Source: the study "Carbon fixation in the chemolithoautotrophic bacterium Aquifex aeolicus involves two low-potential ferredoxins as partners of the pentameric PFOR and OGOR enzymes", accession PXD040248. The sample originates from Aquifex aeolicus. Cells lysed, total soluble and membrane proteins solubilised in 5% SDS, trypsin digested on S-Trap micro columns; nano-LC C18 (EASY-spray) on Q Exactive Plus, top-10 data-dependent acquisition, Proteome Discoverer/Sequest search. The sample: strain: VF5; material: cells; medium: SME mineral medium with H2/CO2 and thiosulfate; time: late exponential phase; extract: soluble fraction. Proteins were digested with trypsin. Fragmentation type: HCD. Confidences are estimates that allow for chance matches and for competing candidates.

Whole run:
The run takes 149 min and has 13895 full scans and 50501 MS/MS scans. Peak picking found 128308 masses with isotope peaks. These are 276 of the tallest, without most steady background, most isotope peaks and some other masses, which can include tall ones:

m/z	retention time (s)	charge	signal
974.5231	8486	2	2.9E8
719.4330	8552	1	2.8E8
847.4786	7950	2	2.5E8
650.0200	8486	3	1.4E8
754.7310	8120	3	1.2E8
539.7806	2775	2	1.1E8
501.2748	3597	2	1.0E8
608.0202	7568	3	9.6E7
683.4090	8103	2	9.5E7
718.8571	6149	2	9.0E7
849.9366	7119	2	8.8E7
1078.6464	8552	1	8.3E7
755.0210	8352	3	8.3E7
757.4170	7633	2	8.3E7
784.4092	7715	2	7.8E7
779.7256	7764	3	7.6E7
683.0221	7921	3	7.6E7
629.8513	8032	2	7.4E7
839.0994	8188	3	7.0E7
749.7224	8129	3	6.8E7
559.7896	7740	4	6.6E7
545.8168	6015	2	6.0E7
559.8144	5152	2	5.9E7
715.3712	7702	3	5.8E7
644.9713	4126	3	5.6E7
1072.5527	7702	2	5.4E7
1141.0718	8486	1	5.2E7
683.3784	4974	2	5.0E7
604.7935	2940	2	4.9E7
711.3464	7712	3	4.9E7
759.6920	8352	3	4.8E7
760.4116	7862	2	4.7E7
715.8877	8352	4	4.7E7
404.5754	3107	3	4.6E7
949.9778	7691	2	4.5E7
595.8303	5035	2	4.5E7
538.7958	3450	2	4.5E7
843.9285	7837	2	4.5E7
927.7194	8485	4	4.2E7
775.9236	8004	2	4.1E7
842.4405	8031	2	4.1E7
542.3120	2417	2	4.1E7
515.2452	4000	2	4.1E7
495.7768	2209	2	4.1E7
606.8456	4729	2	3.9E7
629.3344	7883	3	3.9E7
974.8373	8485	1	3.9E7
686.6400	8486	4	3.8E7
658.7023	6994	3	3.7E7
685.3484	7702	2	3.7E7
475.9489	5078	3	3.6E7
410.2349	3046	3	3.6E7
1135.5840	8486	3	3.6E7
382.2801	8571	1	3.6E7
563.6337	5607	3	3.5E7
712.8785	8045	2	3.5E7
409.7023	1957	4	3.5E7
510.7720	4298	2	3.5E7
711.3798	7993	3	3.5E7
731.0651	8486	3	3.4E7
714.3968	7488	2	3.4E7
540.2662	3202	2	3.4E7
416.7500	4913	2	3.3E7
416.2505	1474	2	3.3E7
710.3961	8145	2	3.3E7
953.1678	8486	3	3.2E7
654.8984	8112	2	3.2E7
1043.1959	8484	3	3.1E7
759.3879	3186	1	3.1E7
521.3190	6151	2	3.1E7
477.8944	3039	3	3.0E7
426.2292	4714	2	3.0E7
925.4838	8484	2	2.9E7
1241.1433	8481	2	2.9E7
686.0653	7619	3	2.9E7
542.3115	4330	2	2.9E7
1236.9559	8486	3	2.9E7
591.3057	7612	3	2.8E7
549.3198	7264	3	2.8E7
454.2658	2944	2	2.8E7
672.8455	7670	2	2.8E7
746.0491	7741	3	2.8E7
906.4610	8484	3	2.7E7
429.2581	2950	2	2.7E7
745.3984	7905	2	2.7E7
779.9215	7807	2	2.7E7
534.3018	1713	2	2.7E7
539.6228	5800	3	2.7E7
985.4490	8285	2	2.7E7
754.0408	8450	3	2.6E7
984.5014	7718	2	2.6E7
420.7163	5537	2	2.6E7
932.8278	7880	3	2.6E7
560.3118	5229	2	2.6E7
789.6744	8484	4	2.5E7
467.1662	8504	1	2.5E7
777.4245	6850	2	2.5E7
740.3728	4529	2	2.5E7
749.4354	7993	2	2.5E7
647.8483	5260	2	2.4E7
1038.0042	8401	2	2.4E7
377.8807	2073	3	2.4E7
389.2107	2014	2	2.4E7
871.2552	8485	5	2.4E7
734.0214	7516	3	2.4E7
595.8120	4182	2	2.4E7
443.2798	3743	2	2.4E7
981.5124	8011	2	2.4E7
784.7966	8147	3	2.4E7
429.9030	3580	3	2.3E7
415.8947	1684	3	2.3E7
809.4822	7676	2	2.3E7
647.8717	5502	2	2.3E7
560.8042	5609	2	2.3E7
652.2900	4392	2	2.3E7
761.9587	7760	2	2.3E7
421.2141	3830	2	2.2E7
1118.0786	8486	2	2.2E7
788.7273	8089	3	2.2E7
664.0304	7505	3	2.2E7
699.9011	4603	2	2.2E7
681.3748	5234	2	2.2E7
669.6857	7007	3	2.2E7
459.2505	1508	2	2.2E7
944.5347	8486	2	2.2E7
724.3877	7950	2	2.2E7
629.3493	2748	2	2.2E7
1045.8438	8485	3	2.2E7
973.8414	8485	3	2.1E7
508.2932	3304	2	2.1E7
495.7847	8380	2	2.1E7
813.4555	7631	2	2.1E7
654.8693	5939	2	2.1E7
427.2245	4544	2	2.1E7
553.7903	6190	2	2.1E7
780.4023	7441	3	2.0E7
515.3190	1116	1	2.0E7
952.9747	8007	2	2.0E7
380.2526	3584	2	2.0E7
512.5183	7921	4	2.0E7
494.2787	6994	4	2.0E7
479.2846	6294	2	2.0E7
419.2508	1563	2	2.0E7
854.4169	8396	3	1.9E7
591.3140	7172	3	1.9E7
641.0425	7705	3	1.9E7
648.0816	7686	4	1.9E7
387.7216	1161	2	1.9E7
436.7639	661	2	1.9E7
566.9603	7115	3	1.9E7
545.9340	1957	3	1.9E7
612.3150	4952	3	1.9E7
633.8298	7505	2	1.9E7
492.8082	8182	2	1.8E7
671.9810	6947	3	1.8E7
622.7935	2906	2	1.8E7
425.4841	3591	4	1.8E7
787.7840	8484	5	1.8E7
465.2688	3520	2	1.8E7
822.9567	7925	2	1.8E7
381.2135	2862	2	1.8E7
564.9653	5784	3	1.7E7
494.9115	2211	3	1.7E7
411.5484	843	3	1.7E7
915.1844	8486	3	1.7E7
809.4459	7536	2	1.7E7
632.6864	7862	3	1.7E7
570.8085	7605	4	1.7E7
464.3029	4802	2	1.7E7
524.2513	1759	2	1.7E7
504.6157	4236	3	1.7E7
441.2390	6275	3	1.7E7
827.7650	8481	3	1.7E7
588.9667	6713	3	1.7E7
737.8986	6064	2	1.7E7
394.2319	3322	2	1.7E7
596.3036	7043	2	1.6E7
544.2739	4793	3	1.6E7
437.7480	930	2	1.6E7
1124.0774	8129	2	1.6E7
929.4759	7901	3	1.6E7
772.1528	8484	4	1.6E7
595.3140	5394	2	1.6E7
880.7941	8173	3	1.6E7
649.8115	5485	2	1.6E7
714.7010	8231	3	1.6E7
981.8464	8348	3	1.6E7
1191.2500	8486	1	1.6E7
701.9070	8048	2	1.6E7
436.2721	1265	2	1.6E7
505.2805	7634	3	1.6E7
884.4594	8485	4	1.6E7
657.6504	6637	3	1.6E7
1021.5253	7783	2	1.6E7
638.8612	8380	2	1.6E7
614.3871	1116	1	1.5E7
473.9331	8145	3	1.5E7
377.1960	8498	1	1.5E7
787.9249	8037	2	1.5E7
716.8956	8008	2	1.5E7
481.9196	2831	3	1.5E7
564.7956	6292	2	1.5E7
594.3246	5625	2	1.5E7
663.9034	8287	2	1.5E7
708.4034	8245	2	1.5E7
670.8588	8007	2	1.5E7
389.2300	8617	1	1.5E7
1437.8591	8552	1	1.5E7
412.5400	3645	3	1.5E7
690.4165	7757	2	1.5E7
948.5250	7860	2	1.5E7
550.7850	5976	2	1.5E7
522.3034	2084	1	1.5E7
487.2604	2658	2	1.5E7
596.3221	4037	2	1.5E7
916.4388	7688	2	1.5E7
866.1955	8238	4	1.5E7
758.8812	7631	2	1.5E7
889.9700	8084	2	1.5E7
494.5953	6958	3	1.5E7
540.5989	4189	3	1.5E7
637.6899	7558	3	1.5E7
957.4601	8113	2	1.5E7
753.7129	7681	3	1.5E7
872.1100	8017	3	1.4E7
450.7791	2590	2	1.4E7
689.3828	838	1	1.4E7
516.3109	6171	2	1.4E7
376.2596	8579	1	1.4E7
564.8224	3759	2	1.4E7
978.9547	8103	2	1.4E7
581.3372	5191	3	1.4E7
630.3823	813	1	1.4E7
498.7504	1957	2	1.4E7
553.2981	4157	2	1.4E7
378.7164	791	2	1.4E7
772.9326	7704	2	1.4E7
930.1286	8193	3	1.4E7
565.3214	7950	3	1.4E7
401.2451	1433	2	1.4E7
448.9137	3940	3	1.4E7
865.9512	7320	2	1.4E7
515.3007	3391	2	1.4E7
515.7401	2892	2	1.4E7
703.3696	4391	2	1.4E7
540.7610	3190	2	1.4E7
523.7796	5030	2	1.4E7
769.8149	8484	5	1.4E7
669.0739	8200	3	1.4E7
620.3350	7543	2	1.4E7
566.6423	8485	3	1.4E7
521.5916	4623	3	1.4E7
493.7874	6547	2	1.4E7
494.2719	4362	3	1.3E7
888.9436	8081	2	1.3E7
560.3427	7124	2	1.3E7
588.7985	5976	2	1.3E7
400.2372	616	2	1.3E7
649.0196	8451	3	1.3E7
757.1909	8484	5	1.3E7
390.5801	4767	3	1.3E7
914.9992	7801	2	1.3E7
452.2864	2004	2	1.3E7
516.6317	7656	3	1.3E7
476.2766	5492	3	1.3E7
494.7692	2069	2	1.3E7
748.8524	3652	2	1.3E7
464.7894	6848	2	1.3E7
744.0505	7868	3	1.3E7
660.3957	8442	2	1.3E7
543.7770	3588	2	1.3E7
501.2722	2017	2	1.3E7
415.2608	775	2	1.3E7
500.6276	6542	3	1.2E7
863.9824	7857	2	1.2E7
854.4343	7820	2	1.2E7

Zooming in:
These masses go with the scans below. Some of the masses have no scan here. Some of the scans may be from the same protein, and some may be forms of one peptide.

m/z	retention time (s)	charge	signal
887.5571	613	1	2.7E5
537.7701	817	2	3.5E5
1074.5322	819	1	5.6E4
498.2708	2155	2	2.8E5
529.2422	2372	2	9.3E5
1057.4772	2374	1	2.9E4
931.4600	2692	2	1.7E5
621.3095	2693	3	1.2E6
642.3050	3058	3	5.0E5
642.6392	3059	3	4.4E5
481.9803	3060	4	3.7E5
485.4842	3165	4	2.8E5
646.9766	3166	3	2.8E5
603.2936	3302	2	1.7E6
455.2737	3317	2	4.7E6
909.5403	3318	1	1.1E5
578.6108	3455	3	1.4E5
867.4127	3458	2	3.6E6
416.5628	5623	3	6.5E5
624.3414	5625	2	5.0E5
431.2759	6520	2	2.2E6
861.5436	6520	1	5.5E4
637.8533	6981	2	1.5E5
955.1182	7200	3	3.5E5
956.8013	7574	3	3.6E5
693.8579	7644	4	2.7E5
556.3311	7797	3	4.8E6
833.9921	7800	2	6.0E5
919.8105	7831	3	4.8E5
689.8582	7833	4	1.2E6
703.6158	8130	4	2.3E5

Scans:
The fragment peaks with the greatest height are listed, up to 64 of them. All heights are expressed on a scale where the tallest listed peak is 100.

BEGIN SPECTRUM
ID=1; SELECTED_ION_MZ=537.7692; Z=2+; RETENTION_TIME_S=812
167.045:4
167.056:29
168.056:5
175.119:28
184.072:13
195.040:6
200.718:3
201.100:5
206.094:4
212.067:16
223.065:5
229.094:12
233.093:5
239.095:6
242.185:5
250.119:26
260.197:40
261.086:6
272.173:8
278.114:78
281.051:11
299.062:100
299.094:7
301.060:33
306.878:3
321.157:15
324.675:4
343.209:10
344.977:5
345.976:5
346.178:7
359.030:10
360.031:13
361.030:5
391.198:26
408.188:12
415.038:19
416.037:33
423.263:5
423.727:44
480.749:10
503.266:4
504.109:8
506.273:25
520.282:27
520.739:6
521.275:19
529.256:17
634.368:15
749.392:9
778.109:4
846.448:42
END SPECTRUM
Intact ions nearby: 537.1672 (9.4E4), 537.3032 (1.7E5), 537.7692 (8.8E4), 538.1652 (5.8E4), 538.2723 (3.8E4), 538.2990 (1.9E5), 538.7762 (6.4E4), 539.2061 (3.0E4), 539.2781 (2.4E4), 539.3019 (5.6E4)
Candidate: NNPDKYAPR
Reliability: 99%
Matched peaks: 175.119 y1; 201.100 a2; 212.067 b2-NH3; 229.094 b2; 272.173 y2; 343.209 y3; 423.727 y7++; 480.749 y8++; 506.273 y4; 529.256 p-NH3++; 634.368 y5; 749.392 y6; 846.448 y7

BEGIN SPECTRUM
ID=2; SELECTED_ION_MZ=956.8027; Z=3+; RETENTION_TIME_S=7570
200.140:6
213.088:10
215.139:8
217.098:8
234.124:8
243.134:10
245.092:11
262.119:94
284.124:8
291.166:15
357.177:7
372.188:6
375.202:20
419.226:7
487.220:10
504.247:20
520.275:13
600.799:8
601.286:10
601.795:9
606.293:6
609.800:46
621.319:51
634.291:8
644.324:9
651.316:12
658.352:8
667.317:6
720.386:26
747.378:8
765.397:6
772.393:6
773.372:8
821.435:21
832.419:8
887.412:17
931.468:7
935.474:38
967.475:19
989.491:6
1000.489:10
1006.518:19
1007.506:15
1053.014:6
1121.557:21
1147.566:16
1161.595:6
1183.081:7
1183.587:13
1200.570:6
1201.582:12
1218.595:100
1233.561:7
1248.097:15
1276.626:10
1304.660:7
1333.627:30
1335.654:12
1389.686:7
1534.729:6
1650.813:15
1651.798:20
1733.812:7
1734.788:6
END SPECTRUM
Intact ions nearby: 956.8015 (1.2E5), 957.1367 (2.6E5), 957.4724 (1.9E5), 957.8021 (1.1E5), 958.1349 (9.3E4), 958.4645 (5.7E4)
Candidate: FNIEFINEKAESIDPDANTVTTQSGK
Reliability: 99%
Matched peaks: 200.140 internal-KA; 213.088 internal-DP; 215.139 internal-IE-CO; 234.124 a2; 243.134 internal-IE; 245.092 b2-NH3; 262.119 b2; 284.124 internal-PDA; 291.166 y3; 357.177 internal-NIE; 372.188 internal-NEK; 375.202 b3; 419.226 y4; 487.220 b4-NH3; 504.247 b4; 520.275 y5; 600.799 y12-H2O++; 601.286 y12-NH3++; 609.800 y12++; 621.319 y6; 634.291 b5-NH3; 651.316 b5; 667.317 y13++; 720.386 y7; 747.378 b6-NH3; 821.435 y8; 931.468 y18++; 935.474 y9; 967.475 b17++; 989.491 b8-H2O; 1006.518 y10; 1053.014 y20++; 1121.557 y11; 1183.081 y22++; 1183.587 y22++ iso1; 1200.570 y12-H2O; 1201.582 y12-NH3; 1218.595 y12; 1333.627 y13; 1335.654 b11; 1650.813 b14; 1733.812 y17

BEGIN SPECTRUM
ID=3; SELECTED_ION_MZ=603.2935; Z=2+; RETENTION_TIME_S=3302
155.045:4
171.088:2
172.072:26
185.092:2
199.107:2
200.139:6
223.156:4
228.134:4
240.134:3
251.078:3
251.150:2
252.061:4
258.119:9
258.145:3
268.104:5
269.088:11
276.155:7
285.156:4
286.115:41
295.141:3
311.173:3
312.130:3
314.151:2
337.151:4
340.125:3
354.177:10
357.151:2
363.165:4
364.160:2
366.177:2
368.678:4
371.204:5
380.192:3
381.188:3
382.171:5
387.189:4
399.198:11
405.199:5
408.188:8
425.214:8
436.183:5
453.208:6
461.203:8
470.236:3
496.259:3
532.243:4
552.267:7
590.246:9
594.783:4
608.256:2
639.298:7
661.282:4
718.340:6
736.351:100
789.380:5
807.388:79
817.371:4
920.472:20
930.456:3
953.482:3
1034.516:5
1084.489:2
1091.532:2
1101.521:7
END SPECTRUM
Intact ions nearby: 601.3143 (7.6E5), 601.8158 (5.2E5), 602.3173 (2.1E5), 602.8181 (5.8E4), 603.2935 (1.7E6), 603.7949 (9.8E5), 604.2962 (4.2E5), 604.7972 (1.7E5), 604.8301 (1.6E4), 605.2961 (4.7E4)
Candidate: NGNIAPSFEEK
Reliability: 99%
Matched peaks: 155.045 b2-NH3; 172.072 b2; 185.092 internal-PS; 200.139 internal-NI-CO; 228.134 internal-NI; 258.119 a3; 258.145 y2-H2O; 268.104 b3-H2O; 269.088 b3-NH3; 276.155 y2; 285.156 internal-GNI; 286.115 b3; 368.678 y6++; 371.204 a4; 381.188 b4-H2O; 382.171 b4-NH3; 387.189 y3-H2O; 399.198 b4; 405.199 y3; 453.208 b5-NH3; 461.203 internal-PSFE; 470.236 b5; 552.267 y4; 590.246 internal-PSFEE; 594.783 p-NH3++; 639.298 y5; 718.340 y6-H2O; 736.351 y6; 789.380 y7-H2O; 807.388 y7; 920.472 y8; 1034.516 y9; 1091.532 y10

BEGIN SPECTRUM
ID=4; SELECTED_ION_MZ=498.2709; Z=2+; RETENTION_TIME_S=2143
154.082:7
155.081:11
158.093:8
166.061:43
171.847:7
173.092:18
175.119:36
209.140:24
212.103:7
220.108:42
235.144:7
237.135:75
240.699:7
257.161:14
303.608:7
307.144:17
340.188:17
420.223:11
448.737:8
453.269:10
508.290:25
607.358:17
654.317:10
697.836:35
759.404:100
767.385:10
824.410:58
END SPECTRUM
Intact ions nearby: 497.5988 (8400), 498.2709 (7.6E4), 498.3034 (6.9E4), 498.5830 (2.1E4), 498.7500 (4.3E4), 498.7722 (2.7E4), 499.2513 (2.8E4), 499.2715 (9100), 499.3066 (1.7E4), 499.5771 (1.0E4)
Candidate: VHPIELC[Carbamidomethyl]K
Reliability: 98%
Matched peaks: 209.140 a2; 237.135 b2; 307.144 y2; 340.188 internal-PIE; 420.223 y3; 448.737 y7++; 453.269 internal-PIEL; 759.404 y6

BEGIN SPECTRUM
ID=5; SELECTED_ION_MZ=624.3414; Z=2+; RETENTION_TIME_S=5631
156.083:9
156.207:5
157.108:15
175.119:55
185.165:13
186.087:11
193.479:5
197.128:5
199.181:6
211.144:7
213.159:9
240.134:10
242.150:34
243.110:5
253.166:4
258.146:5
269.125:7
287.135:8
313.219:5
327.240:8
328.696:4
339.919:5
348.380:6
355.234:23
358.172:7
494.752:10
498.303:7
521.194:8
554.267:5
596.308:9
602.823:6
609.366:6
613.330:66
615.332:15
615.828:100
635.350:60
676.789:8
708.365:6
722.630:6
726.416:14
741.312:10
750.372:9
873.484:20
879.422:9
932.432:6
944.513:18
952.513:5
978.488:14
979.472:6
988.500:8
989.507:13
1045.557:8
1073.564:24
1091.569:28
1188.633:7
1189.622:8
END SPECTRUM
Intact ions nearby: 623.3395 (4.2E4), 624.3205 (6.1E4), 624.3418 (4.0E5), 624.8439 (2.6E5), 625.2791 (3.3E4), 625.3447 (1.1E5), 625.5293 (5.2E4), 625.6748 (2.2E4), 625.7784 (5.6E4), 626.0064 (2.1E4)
Candidate: RLVEDLFAER
Reliability: 99%
Matched peaks: 157.108 y1-H2O; 175.119 y1; 185.165 internal-LV-CO; 213.159 internal-LV; 253.166 b2-NH3; 287.135 y2-NH3; 358.172 y3-NH3; 498.303 b4; 596.308 b5-NH3; 613.330 b5; 615.332 p-H2O++; 615.828 p-NH3++; 635.350 y5; 726.416 b6; 750.372 y6; 873.484 b7; 879.422 y7; 944.513 b8; 978.488 y8; 1073.564 b9; 1091.569 y9

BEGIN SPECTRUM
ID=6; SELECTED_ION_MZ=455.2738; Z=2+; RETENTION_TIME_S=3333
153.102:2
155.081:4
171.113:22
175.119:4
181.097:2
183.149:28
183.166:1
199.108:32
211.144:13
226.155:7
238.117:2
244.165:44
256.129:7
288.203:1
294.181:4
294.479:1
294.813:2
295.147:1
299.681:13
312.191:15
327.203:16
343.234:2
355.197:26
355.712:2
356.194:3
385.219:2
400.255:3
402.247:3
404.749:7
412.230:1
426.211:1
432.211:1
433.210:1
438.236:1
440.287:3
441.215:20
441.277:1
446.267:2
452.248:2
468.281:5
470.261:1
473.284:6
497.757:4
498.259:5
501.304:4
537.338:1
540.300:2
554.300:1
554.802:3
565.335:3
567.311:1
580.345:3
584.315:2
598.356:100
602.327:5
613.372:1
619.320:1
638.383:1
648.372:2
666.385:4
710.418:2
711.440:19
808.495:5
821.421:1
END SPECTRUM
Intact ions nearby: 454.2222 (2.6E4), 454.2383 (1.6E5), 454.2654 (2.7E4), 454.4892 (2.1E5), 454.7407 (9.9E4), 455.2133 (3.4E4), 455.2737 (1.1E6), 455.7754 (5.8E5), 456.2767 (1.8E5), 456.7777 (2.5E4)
Candidate: TPIPTGVPK
Reliability: 99%
Matched peaks: 171.113 a2; 181.097 b2-H2O; 183.149 internal-PI-CO; 199.108 b2; 211.144 internal-PI; 226.155 y2-H2O; 238.117 internal-PTG-H2O; 244.165 y2; 256.129 internal-PTG; 294.181 b3-H2O; 299.681 y6++; 312.191 b3; 343.234 y3; 355.197 internal-PTGV; 400.255 y4; 404.749 y8++; 446.267 p-H2O++; 452.248 internal-PTGVP; 501.304 y5; 565.335 internal-PIPTGV; 567.311 b6; 580.345 y6-H2O; 598.356 y6; 638.383 a7; 648.372 b7-H2O; 666.385 b7; 711.440 y7; 808.495 y8

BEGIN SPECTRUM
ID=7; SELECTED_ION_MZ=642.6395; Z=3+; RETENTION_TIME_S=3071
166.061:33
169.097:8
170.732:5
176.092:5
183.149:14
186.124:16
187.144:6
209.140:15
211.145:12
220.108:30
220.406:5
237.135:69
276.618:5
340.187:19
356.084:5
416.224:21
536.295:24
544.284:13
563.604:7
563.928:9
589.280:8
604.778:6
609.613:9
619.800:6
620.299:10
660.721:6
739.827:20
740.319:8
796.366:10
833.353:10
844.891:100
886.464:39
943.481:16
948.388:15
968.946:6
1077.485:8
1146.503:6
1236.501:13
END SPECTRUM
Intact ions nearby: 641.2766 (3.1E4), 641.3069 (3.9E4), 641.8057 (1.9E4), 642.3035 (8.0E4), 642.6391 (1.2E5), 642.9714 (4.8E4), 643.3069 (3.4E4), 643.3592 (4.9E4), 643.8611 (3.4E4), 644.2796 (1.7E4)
Candidate: VHPIELC[Carbamidomethyl]KDC[Carbamidomethyl]EGAPGSR at M+1
Reliability: 99%
Matched peaks: 169.097 internal-AP; 183.149 internal-PI-CO; 209.140 a2; 211.145 internal-PI; 237.135 b2; 340.187 internal-PIE; 416.224 y4; 544.284 y6; 739.827 y13++; 796.366 y14++; 833.353 y8; 844.891 y15++; 948.388 y9; 1236.501 y11

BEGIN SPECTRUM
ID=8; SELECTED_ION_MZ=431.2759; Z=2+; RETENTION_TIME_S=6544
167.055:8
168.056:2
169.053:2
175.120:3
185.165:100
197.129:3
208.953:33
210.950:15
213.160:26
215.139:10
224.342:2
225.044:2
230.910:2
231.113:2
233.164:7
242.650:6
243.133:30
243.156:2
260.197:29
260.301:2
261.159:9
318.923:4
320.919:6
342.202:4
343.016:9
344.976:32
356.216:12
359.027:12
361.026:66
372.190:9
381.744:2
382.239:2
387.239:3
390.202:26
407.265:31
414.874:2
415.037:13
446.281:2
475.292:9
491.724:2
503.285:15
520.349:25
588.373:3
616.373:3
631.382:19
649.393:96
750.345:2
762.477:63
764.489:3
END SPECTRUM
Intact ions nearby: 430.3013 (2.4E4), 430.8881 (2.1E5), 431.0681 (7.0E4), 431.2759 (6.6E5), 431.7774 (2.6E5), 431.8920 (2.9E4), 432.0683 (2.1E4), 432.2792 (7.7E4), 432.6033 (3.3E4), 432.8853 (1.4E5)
Candidate: VLEIFLK
Reliability: 98%
Matched peaks: 185.165 a2; 213.160 b2; 215.139 internal-LE-CO; 233.164 internal-IF-CO; 243.133 internal-LE; 260.197 y2; 261.159 internal-IF; 342.202 b3; 356.216 internal-LEI; 372.190 internal-EIF-H2O; 381.744 y6++; 390.202 internal-EIF; 407.265 y3; 503.285 internal-LEIF; 520.349 y4; 631.382 y5-H2O; 649.393 y5; 762.477 y6

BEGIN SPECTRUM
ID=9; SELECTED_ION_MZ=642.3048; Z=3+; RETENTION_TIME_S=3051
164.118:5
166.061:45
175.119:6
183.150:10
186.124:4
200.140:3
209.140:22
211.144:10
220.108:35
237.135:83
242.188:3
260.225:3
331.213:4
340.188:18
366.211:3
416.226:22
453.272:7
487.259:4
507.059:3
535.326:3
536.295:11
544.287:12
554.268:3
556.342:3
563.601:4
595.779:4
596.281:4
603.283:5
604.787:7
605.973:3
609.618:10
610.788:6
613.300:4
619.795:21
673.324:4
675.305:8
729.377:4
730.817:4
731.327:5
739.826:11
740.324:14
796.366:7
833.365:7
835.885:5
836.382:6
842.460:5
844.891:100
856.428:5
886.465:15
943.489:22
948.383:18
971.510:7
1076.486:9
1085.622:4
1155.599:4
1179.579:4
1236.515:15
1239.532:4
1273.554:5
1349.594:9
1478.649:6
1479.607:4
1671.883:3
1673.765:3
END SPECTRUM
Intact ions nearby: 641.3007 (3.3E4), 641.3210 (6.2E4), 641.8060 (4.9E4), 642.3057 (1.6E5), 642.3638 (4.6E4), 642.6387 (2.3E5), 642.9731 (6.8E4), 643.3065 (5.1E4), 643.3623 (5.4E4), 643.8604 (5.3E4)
Compared with scan 4, this peptide measures about 929.37 Da heavier. The peaks in common include that scan's b2. Shifted by that mass: that scan's y2 to 1236.515 (y11 here), y3 to 1349.594 (y12 here).
Candidate: VHPIELC[Carbamidomethyl]KDC[Carbamidomethyl]EGAPGSR
Reliability: 99%
Matched peaks: 175.119 y1; 183.150 internal-PI-CO; 209.140 a2; 211.144 internal-PI; 237.135 b2; 340.188 internal-PIE; 416.226 y4; 453.272 internal-PIEL; 487.259 y5; 544.287 y6; 563.601 y15+++; 613.300 internal-PIELC[Carbamidomethyl]; 673.324 y7; 675.305 y12++; 730.817 y13-H2O++; 739.826 y13++; 740.324 y13++ iso1; 796.366 y14++; 833.365 y8; 835.885 y15-H2O++; 836.382 y15-NH3++; 844.891 y15++; 948.383 y9; 1076.486 y10; 1236.515 y11; 1349.594 y12; 1478.649 y13

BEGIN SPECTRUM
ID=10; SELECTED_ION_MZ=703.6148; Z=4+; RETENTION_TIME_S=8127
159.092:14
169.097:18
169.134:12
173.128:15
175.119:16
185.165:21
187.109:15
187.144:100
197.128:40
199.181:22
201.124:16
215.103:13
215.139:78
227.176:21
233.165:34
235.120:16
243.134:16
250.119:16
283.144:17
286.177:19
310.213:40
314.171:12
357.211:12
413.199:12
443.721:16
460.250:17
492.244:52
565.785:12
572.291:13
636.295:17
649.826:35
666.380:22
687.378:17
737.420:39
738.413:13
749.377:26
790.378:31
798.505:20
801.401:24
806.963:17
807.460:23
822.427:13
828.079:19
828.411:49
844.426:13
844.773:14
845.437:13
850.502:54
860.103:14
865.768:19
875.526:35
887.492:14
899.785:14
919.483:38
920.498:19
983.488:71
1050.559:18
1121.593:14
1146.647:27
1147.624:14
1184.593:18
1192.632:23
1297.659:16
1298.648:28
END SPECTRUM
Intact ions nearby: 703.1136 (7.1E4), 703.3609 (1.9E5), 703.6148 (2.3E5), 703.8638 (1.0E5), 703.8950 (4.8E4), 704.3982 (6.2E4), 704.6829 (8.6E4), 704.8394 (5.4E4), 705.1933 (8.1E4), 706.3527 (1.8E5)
Candidate: ITLISDRPYFGFTPAFPHLAM[Oxidation]GWR at M+2
Reliability: 90%
Matched peaks: 159.092 imm W; 175.119 y1; 187.144 a2; 197.128 b2-H2O; 215.139 b2; 310.213 b3-H2O; 443.721 y7++; 460.250 y8-CH4SO++; 492.244 y8++; 565.785 y9++; 572.291 y5-CH4SO; 636.295 y5; 649.826 y11++; 749.377 y6; 790.378 y20+++; 828.079 y21+++; 828.411 y21+++ iso1; 865.768 y22+++; 919.483 y8-CH4SO; 983.488 y8; 1298.648 y11

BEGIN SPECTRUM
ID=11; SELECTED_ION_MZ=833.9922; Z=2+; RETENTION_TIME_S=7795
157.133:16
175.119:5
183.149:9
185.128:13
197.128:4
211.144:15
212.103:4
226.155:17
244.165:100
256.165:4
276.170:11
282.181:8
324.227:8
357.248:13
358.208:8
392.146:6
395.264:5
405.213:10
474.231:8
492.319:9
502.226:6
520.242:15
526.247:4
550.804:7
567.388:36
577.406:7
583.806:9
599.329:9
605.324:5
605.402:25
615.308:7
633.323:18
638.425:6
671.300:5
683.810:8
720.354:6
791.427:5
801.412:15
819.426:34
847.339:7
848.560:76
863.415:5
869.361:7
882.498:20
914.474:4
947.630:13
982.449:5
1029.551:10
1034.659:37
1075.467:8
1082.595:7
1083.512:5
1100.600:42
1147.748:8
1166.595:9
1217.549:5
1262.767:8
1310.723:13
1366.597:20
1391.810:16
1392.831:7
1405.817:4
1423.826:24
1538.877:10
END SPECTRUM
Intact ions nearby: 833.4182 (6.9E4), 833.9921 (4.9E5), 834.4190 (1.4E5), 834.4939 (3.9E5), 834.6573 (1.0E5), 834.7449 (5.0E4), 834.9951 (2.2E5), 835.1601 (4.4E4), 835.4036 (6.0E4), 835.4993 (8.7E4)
Candidate: KFEDISVPLAPLLPK
Reliability: 99%
Matched peaks: 157.133 internal-LA-CO; 183.149 internal-PL-CO; 185.128 internal-LA; 197.128 internal-VP; 211.144 internal-PL; 226.155 y2-H2O; 244.165 y2; 276.170 b2; 282.181 internal-PLA; 324.227 internal-PLL; 357.248 y3; 392.146 internal-FED; 395.264 internal-LAPL; 405.213 b3; 492.319 internal-PLAPL; 502.226 b4-H2O; 520.242 b4; 550.804 b10++; 567.388 y5; 599.329 b11++; 605.402 internal-PLAPLL; 615.308 b5-H2O; 633.323 b5; 638.425 y6; 720.354 b6; 791.427 a7; 801.412 b7-H2O; 819.426 b7; 848.560 y8; 947.630 y9; 1029.551 b9; 1034.659 y10; 1082.595 b10-H2O; 1100.600 b10; 1147.748 y11; 1262.767 y12; 1310.723 b12; 1391.810 y13; 1405.817 b13-H2O; 1423.826 b13; 1538.877 y14

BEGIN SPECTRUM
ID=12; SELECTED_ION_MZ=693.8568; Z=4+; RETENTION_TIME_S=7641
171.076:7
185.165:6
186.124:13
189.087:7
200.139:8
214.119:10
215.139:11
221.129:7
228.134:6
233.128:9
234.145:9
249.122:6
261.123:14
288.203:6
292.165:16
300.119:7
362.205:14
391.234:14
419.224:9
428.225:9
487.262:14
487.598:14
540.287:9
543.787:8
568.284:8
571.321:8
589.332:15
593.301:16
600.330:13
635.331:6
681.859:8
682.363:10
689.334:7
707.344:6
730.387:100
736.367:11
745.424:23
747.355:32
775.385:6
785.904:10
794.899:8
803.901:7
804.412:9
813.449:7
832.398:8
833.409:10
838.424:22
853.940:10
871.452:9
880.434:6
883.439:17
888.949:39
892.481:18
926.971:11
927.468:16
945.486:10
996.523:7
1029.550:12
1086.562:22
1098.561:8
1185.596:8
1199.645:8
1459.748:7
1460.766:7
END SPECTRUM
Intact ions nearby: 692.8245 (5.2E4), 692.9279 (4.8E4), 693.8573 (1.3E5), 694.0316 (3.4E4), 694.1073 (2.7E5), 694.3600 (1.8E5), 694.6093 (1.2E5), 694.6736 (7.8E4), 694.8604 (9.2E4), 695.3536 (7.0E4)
Candidate: YKVPM[Oxidation]TFITSEPYLGHFGVGGIGASK
Reliability: 99%
Matched peaks: 171.076 internal-TS-H2O; 189.087 internal-TS; 214.119 internal-GVG; 215.139 internal-IT; 221.129 internal-TF-CO; 228.134 internal-GGI; 233.128 internal-PY-CO; 234.145 y2; 249.122 internal-TF; 261.123 internal-PY; 292.165 b2; 362.205 y4; 391.234 b3; 487.262 y15+++; 487.598 y15+++ iso1; 540.287 b9-H2O++; 543.787 y12++; 568.284 internal-PYLGH; 571.321 y7-H2O; 589.332 y7; 600.330 y13++; 635.331 b5; 681.859 y14++; 682.363 y14++ iso1; 707.344 internal-PM[Oxidation]TFIT; 730.387 y15++; 736.367 b6; 745.424 y9; 785.904 y16-H2O++; 794.899 y16++; 804.412 b22+++; 838.424 y17++; 880.434 y18-NH3++; 883.439 b7; 888.949 y18++; 892.481 y10; 945.486 y19++; 996.523 b8; 1029.550 y11; 1086.562 y12; 1199.645 y13; 1459.748 y15

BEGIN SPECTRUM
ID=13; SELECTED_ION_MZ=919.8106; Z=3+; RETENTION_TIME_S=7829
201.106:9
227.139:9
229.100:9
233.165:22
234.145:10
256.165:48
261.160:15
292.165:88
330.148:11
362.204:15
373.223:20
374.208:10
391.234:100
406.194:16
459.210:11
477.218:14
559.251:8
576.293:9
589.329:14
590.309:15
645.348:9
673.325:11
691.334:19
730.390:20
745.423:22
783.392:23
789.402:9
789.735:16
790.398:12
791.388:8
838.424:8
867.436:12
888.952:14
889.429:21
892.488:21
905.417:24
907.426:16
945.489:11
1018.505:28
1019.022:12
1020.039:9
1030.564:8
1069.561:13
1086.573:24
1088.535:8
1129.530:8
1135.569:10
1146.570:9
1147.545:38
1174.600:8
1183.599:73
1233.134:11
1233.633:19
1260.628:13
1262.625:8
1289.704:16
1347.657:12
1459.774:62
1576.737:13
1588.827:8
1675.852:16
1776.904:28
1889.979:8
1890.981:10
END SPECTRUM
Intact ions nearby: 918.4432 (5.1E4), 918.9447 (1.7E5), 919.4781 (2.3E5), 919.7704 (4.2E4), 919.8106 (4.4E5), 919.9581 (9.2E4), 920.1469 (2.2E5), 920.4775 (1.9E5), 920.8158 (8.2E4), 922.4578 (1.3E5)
Candidate: YKVPMTFITSEPYLGHFGVGGIGASK at M+1
Reliability: 99%
Matched peaks: 201.106 internal-PM-CO; 229.100 internal-PM; 233.165 internal-FI-CO; 234.145 y2; 261.160 internal-FI; 292.165 b2; 330.148 internal-PMT; 362.204 y4; 373.223 b3-H2O; 374.208 b3-NH3; 391.234 b3; 477.218 internal-PMTF; 576.293 b10-NH3++; 589.329 y7; 730.390 y15++; 745.423 y9; 789.402 y23+++; 789.735 y23+++ iso1; 838.424 y17++; 867.436 b7; 888.952 y18++; 892.488 y10; 945.489 y19++; 1019.022 y20++; 1069.561 y21++; 1086.573 y12; 1174.600 y23-H2O++; 1183.599 y23++; 1233.134 y24++; 1233.633 y24++ iso1; 1459.774 y15; 1588.827 y16; 1675.852 y17; 1776.904 y18; 1889.979 y19; 1890.981 y19 iso1

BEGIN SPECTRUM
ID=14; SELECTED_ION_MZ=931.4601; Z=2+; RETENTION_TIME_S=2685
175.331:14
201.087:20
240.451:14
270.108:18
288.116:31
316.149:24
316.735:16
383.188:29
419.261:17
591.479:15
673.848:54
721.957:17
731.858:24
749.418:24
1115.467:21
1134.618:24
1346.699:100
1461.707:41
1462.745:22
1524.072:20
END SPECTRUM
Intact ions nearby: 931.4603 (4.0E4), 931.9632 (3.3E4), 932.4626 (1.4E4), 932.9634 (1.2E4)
Candidate: AESIDPDANTVTTQSGKK
Reliability: 90%
Matched peaks: 201.087 b2; 270.108 b3-H2O; 288.116 b3; 316.149 internal-SID; 383.188 b4-H2O; 419.261 y4; 673.848 y13++; 749.418 y7; 1134.618 y11; 1346.699 y13; 1461.707 y14

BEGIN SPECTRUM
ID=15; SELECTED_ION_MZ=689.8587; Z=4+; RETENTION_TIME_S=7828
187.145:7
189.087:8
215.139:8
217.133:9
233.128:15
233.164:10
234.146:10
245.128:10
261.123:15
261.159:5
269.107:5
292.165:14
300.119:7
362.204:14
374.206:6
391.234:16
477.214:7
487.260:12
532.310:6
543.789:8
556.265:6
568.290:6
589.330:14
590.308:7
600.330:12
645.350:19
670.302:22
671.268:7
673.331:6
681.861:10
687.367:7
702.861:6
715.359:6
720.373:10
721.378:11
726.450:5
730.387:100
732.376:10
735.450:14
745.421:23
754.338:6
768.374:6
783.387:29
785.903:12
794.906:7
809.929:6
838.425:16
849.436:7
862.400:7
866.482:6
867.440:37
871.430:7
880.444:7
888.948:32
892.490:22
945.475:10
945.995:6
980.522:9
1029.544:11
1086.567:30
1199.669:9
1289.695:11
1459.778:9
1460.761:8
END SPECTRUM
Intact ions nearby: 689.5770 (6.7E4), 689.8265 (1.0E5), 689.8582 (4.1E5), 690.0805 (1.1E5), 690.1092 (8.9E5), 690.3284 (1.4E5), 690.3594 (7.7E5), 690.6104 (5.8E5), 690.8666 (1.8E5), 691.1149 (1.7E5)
Against scan 12, this peptide measures about 15.99 Da lighter. Recurring here: scan 12's y13++, y14++, y15, y15++, y15+++, y16++, y17++ and y18++. Moved by the same mass: scan 12's b6 to 720.373, b7 to 867.440, b8 to 980.522.
Candidate: YKVPMTFITSEPYLGHFGVGGIGASK
Reliability: 99%
Matched peaks: 187.145 internal-IT-CO; 189.087 internal-TS; 215.139 internal-IT; 233.128 internal-PY-CO; 233.164 internal-FI-CO; 234.146 y2; 261.123 internal-PY; 261.159 internal-FI; 292.165 b2; 362.204 y4; 374.206 b3-NH3; 391.234 b3; 477.214 internal-PMTF; 487.260 y15+++; 532.310 y6; 543.789 y12++; 568.290 internal-PYLGH; 589.330 y7; 600.330 y13++; 681.861 y14++; 715.359 internal-PYLGHF; 720.373 b6; 721.378 y15-H2O++; 730.387 y15++; 745.421 y9; 785.903 y16-H2O++; 794.906 y16++; 838.425 y17++; 849.436 b7-H2O; 867.440 b7; 880.444 y18-NH3++; 888.948 y18++; 892.490 y10; 980.522 b8; 1029.544 y11; 1086.567 y12; 1459.778 y15

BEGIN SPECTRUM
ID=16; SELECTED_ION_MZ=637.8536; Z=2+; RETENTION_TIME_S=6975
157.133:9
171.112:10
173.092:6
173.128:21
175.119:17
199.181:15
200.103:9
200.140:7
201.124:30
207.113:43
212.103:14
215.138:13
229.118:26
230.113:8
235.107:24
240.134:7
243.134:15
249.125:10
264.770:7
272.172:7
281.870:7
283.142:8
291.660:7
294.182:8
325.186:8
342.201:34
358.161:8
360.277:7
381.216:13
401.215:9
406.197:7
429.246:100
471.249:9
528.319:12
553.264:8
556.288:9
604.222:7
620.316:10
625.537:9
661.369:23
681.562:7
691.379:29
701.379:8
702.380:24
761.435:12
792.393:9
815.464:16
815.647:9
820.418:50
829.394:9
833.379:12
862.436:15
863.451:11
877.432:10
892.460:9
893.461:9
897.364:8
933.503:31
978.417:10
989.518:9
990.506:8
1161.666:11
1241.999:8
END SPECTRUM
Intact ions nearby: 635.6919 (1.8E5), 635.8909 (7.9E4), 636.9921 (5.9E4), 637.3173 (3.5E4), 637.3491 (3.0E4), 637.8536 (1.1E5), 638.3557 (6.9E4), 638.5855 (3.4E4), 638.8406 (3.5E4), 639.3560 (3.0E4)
Candidate: no peptide assigned

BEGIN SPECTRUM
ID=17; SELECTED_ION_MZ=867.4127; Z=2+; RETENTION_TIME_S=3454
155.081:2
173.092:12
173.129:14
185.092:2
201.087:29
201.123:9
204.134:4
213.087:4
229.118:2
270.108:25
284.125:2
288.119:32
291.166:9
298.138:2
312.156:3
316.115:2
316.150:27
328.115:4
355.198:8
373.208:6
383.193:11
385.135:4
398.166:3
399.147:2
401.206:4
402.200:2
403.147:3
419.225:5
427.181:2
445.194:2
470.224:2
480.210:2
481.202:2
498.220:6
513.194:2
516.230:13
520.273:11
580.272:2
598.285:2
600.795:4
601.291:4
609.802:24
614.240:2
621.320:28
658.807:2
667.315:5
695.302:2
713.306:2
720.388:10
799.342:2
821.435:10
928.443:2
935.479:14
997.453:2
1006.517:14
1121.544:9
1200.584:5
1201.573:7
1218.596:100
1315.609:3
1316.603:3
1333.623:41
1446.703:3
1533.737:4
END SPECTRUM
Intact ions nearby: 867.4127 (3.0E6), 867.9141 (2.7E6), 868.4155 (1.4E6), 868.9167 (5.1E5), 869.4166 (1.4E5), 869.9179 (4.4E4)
Compared with scan 14, the neutral mass is about 128.09 Da lighter. Recurring here: that scan's b2 and b3. Moved by the same mass, divided by the ion's charge: that scan's y4 to 291.166 (y3 here), y7 to 621.320 (y6 here), y11 to 1006.517 (y10 here), y13 to 1218.596 (y12 here), y13++ to 609.802 (y12++ here).
Candidate: AESIDPDANTVTTQSGK
Reliability: 99%
Matched peaks: 173.092 a2; 173.129 internal-SI-CO; 185.092 internal-DP-CO; 201.087 b2; 201.123 internal-SI; 204.134 y2; 213.087 internal-DP; 229.118 internal-ID; 270.108 b3-H2O; 284.125 internal-PDA; 288.119 b3; 291.166 y3; 298.138 internal-SID-H2O; 316.150 internal-SID; 328.115 internal-DPD; 373.208 a4; 383.193 b4-H2O; 398.166 internal-PDAN; 401.206 b4; 402.200 y4-NH3; 419.225 y4; 445.194 internal-ESID; 498.220 b5-H2O; 516.230 b5; 520.273 y5; 598.285 internal-PDANTV; 600.795 y12-H2O++; 601.291 y12-NH3++; 609.802 y12++; 621.320 y6; 658.807 y13-NH3++; 667.315 y13++; 720.388 y7; 799.342 b8; 821.435 y8; 935.479 y9; 1006.517 y10; 1121.544 y11; 1200.584 y12-H2O; 1201.573 y12-NH3; 1218.596 y12; 1315.609 b13; 1316.603 y13-NH3; 1333.623 y13; 1446.703 y14; 1533.737 y15

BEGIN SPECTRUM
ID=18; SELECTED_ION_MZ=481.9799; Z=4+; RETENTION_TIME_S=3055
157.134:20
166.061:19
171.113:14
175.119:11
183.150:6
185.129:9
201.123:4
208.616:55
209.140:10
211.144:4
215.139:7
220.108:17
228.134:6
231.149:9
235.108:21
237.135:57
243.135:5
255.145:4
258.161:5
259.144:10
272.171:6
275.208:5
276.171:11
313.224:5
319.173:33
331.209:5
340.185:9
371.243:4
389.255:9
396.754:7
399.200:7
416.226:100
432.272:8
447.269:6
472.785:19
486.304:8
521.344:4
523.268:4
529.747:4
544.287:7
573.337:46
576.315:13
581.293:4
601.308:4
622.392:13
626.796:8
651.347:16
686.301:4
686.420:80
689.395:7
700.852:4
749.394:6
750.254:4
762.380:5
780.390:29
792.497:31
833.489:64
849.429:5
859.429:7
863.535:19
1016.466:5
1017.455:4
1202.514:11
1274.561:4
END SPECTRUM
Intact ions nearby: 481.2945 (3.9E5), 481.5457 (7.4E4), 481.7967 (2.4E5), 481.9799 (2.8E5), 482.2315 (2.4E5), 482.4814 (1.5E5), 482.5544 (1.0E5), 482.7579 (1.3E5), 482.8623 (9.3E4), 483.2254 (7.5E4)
The same neutral mass as scan 9, in a different charge state and at about the same time. Recurring here: that scan's b2, y1, y4 and y6.
Candidate: VHPIELC[Carbamidomethyl]KDC[Carbamidomethyl]EGAPGSR
Reliability: 99%
Matched peaks: 175.119 y1; 208.616 y4++; 209.140 a2; 237.135 b2; 319.173 y3; 340.185 internal-PIE; 399.200 y4-NH3; 416.226 y4; 447.269 b4; 544.287 y6; 576.315 b5; 626.796 b10++; 689.395 b6; 849.429 b7

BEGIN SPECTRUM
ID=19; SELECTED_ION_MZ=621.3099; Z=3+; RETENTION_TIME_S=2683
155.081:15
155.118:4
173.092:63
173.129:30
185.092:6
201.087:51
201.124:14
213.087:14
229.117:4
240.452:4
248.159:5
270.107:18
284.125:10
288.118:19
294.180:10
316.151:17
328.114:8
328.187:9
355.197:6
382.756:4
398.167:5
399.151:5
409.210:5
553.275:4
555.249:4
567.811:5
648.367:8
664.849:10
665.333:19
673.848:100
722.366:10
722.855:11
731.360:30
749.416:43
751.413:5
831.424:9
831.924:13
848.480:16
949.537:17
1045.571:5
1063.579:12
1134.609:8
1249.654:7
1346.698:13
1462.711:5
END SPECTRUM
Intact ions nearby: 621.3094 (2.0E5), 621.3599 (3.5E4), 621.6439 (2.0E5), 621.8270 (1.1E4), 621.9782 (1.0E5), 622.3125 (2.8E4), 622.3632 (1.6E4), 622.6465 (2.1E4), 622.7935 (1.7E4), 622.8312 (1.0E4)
The same neutral mass as scan 14, in a different charge state and at about the same time. Recurring here: scan 14's b2, b3, y7, y11, y13 and y13++.
Candidate: AESIDPDANTVTTQSGKK
Reliability: 99%
Matched peaks: 173.092 a2; 173.129 internal-SI-CO; 185.092 internal-DP-CO; 201.087 b2; 201.124 internal-SI; 213.087 internal-DP; 229.117 internal-ID; 270.107 b3-H2O; 284.125 internal-PDA; 288.118 b3; 316.151 internal-SID; 328.114 internal-DPD; 398.167 internal-PDAN; 399.151 internal-DPDA; 567.811 y11++; 648.367 y6; 664.849 y13-H2O++; 665.333 y13-NH3++; 673.848 y13++; 722.366 y14-H2O++; 722.855 y14-NH3++; 731.360 y14++; 749.416 y7; 831.424 y16++; 831.924 y16++ iso1; 848.480 y8; 949.537 y9; 1045.571 y10-H2O; 1063.579 y10; 1134.609 y11; 1249.654 y12; 1346.698 y13

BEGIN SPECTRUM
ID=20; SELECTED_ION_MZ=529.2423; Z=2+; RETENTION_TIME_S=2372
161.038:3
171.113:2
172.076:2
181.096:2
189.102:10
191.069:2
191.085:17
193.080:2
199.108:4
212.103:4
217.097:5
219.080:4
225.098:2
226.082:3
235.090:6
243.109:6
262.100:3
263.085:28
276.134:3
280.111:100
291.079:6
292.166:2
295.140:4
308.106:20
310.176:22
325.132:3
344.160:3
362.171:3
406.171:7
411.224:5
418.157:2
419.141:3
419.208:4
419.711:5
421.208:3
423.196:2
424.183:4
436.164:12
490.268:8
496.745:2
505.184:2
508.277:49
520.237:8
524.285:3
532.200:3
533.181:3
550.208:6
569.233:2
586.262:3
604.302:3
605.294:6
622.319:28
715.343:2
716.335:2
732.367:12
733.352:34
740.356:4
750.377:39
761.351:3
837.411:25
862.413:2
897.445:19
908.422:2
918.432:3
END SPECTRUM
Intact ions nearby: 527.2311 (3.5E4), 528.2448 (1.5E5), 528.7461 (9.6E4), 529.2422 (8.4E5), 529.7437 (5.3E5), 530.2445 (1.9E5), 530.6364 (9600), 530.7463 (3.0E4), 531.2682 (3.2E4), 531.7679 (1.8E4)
Candidate: C[Carbamidomethyl]FQNPTYK
Reliability: 99%
Matched peaks: 171.113 internal-PT-CO; 181.096 internal-PT-H2O; 199.108 internal-PT; 212.103 internal-NP; 243.109 internal-QN; 276.134 internal-FQ; 280.111 a2; 292.166 y2-H2O; 308.106 b2; 310.176 y2; 344.160 internal-PTY-H2O; 362.171 internal-PTY; 411.224 y3; 418.157 b3-H2O; 419.141 b3-NH3; 436.164 b3; 490.268 y4-H2O; 508.277 y4; 520.237 p-H2O++; 532.200 b4-H2O; 533.181 b4-NH3; 550.208 b4; 605.294 y5-NH3; 622.319 y5; 732.367 y6-H2O; 733.352 y6-NH3; 750.377 y6; 897.445 y7

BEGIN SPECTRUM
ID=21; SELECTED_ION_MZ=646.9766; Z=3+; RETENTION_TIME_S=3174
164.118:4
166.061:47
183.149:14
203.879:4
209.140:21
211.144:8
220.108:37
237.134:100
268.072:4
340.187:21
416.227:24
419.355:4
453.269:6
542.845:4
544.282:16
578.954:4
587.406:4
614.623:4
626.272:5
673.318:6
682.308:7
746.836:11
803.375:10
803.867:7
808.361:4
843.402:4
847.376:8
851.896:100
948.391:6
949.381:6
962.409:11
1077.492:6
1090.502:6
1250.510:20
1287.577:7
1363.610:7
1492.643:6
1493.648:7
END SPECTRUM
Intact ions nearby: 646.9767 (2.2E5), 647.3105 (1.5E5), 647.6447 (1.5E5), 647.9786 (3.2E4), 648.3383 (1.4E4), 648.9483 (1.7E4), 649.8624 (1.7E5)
Compared with scan 9, this peptide measures about 14.02 Da heavier. Recurring here: scan 9's b2, y4, y6 and y7. Shifted by that mass: scan 9's y8 to 847.376, y9 to 962.409, y10 to 1090.502, y11 to 1250.510, y12 to 1363.610.
Candidate: VHPIELC[Carbamidomethyl]KDC[Propionamide]EGAPGSR
Reliability: 90%
Matched peaks: 183.149 internal-PI-CO; 209.140 a2; 211.144 internal-PI; 237.134 b2; 340.187 internal-PIE; 416.227 y4; 453.269 internal-PIEL; 544.282 y6; 673.318 y7; 682.308 y12++; 746.836 y13++; 803.375 y14++; 847.376 y8; 851.896 y15++; 962.409 y9; 1090.502 y10; 1250.510 y11; 1363.610 y12; 1492.643 y13; 1493.648 y13 iso1

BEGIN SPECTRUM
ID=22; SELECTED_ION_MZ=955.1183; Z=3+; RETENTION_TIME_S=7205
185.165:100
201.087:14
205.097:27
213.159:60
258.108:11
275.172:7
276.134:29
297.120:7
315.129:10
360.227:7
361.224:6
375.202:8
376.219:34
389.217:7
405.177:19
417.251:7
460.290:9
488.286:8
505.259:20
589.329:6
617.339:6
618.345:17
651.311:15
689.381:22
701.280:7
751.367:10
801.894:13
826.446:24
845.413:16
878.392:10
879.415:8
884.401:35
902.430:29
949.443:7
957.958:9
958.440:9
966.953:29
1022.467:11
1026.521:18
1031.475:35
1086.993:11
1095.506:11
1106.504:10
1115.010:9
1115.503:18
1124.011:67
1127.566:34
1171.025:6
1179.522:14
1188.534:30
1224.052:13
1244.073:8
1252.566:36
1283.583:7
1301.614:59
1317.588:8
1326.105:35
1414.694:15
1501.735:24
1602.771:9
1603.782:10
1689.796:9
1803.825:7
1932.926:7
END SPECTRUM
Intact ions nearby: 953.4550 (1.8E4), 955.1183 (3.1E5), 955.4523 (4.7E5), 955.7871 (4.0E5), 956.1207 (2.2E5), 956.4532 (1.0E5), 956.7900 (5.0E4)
Candidate: LVFGAEGQEENSTSIC[Propionamide]TAEHALETQK
Reliability: 90%
Matched peaks: 185.165 a2; 201.087 internal-AE; 205.097 internal-FG; 213.159 b2; 258.108 internal-QE; 275.172 y2; 276.134 internal-FGA; 297.120 internal-EGQ-H2O; 315.129 internal-EGQ; 360.227 b3; 375.202 internal-VFGA; 376.219 y3; 405.177 internal-FGAE; 417.251 b4; 460.290 a5; 488.286 b5; 505.259 y4; 618.345 y5; 651.311 y11++; 689.381 y6; 751.367 y13++; 801.894 y14++; 826.446 y7; 845.413 y15++; 884.401 y24+++; 902.430 y16++; 949.443 p-NH3+++; 957.958 y17-H2O++; 958.440 y17-NH3++; 966.953 y17++; 1022.467 y18-H2O++; 1026.521 y9; 1031.475 y18++; 1086.993 y19-NH3++; 1095.506 y19++; 1115.503 y20-NH3++; 1124.011 y20++; 1127.566 y10; 1171.025 b22-H2O++; 1179.522 y21-H2O++; 1188.534 y21++; 1224.052 y22++; 1252.566 y23++; 1301.614 y11; 1317.588 y24-NH3++; 1326.105 y24++; 1414.694 y12; 1501.735 y13; 1602.771 y14; 1603.782 y14 iso1; 1689.796 y15

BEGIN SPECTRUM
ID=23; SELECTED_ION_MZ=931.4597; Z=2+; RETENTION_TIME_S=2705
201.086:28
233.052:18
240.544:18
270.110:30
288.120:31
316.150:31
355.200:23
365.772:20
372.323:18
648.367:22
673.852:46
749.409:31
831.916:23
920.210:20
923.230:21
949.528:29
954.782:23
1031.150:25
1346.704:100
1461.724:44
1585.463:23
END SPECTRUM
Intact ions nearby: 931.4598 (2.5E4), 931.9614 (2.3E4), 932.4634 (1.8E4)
The same precursor as scan 14 and at about the same time. Shared peaks include scan 14's b2, b3, y7, y13, y13++ and y14.
Candidate: AESIDPDANTVTTQSGKK
Reliability: 90%
Matched peaks: 201.086 b2; 270.110 b3-H2O; 288.120 b3; 316.150 internal-SID; 648.367 y6; 673.852 y13++; 749.409 y7; 949.528 y9; 1346.704 y13; 1461.724 y14

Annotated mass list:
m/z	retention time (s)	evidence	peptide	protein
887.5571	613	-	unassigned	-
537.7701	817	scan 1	NNPDKYAPR	sqr
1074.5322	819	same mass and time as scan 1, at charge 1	NNPDKYAPR	sqr
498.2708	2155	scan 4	VHPIELC[Carbamidomethyl]K	sqr
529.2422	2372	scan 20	C[Carbamidomethyl]FQNPTYK	sqr
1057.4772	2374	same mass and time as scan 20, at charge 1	C[Carbamidomethyl]FQNPTYK	sqr
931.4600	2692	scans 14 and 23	AESIDPDANTVTTQSGKK	sqr
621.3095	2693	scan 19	AESIDPDANTVTTQSGKK	sqr
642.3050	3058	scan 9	VHPIELC[Carbamidomethyl]KDC[Carbamidomethyl]EGAPGSR	sqr
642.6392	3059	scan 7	VHPIELC[Carbamidomethyl]KDC[Carbamidomethyl]EGAPGSR at M+1	sqr
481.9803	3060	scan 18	VHPIELC[Carbamidomethyl]KDC[Carbamidomethyl]EGAPGSR	sqr
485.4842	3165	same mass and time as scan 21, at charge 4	VHPIELC[Carbamidomethyl]KDC[Propionamide]EGAPGSR	sqr
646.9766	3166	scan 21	VHPIELC[Carbamidomethyl]KDC[Propionamide]EGAPGSR	sqr
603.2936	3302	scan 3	NGNIAPSFEEK	sqr
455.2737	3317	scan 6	TPIPTGVPK	sqr
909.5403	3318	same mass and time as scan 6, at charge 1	TPIPTGVPK	sqr
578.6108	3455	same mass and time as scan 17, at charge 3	AESIDPDANTVTTQSGK	sqr
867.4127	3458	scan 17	AESIDPDANTVTTQSGK	sqr
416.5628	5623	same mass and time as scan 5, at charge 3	RLVEDLFAER	sqr
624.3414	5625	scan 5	RLVEDLFAER	sqr
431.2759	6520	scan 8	VLEIFLK	sqr
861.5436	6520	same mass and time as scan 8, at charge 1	VLEIFLK	sqr
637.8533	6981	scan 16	unassigned	-
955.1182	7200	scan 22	LVFGAEGQEENSTSIC[Propionamide]TAEHALETQK	sqr
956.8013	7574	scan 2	FNIEFINEKAESIDPDANTVTTQSGK	sqr
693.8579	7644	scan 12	YKVPM[Oxidation]TFITSEPYLGHFGVGGIGASK	sqr
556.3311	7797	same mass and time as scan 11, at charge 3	KFEDISVPLAPLLPK	sqr
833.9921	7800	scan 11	KFEDISVPLAPLLPK	sqr
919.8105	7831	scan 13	YKVPMTFITSEPYLGHFGVGGIGASK at M+1	sqr
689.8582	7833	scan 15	YKVPMTFITSEPYLGHFGVGGIGASK	sqr
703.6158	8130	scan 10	ITLISDRPYFGFTPAFPHLAM[Oxidation]GWR at M+2	sqr

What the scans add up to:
- Scans 1, 2, 3, 4, 5, 6, 7, 8, 9, 10, 11, 12, 13, 14, 15, 17, 18, 19, 20, 21, 22 and 23: 15 peptides of Sulfide-quinone reductase (sqr, O67931). These scans cover residues 30-95, 109-134, 178-213, 280-287, 304-312, 334-342 and 395-429 of its 430 residues.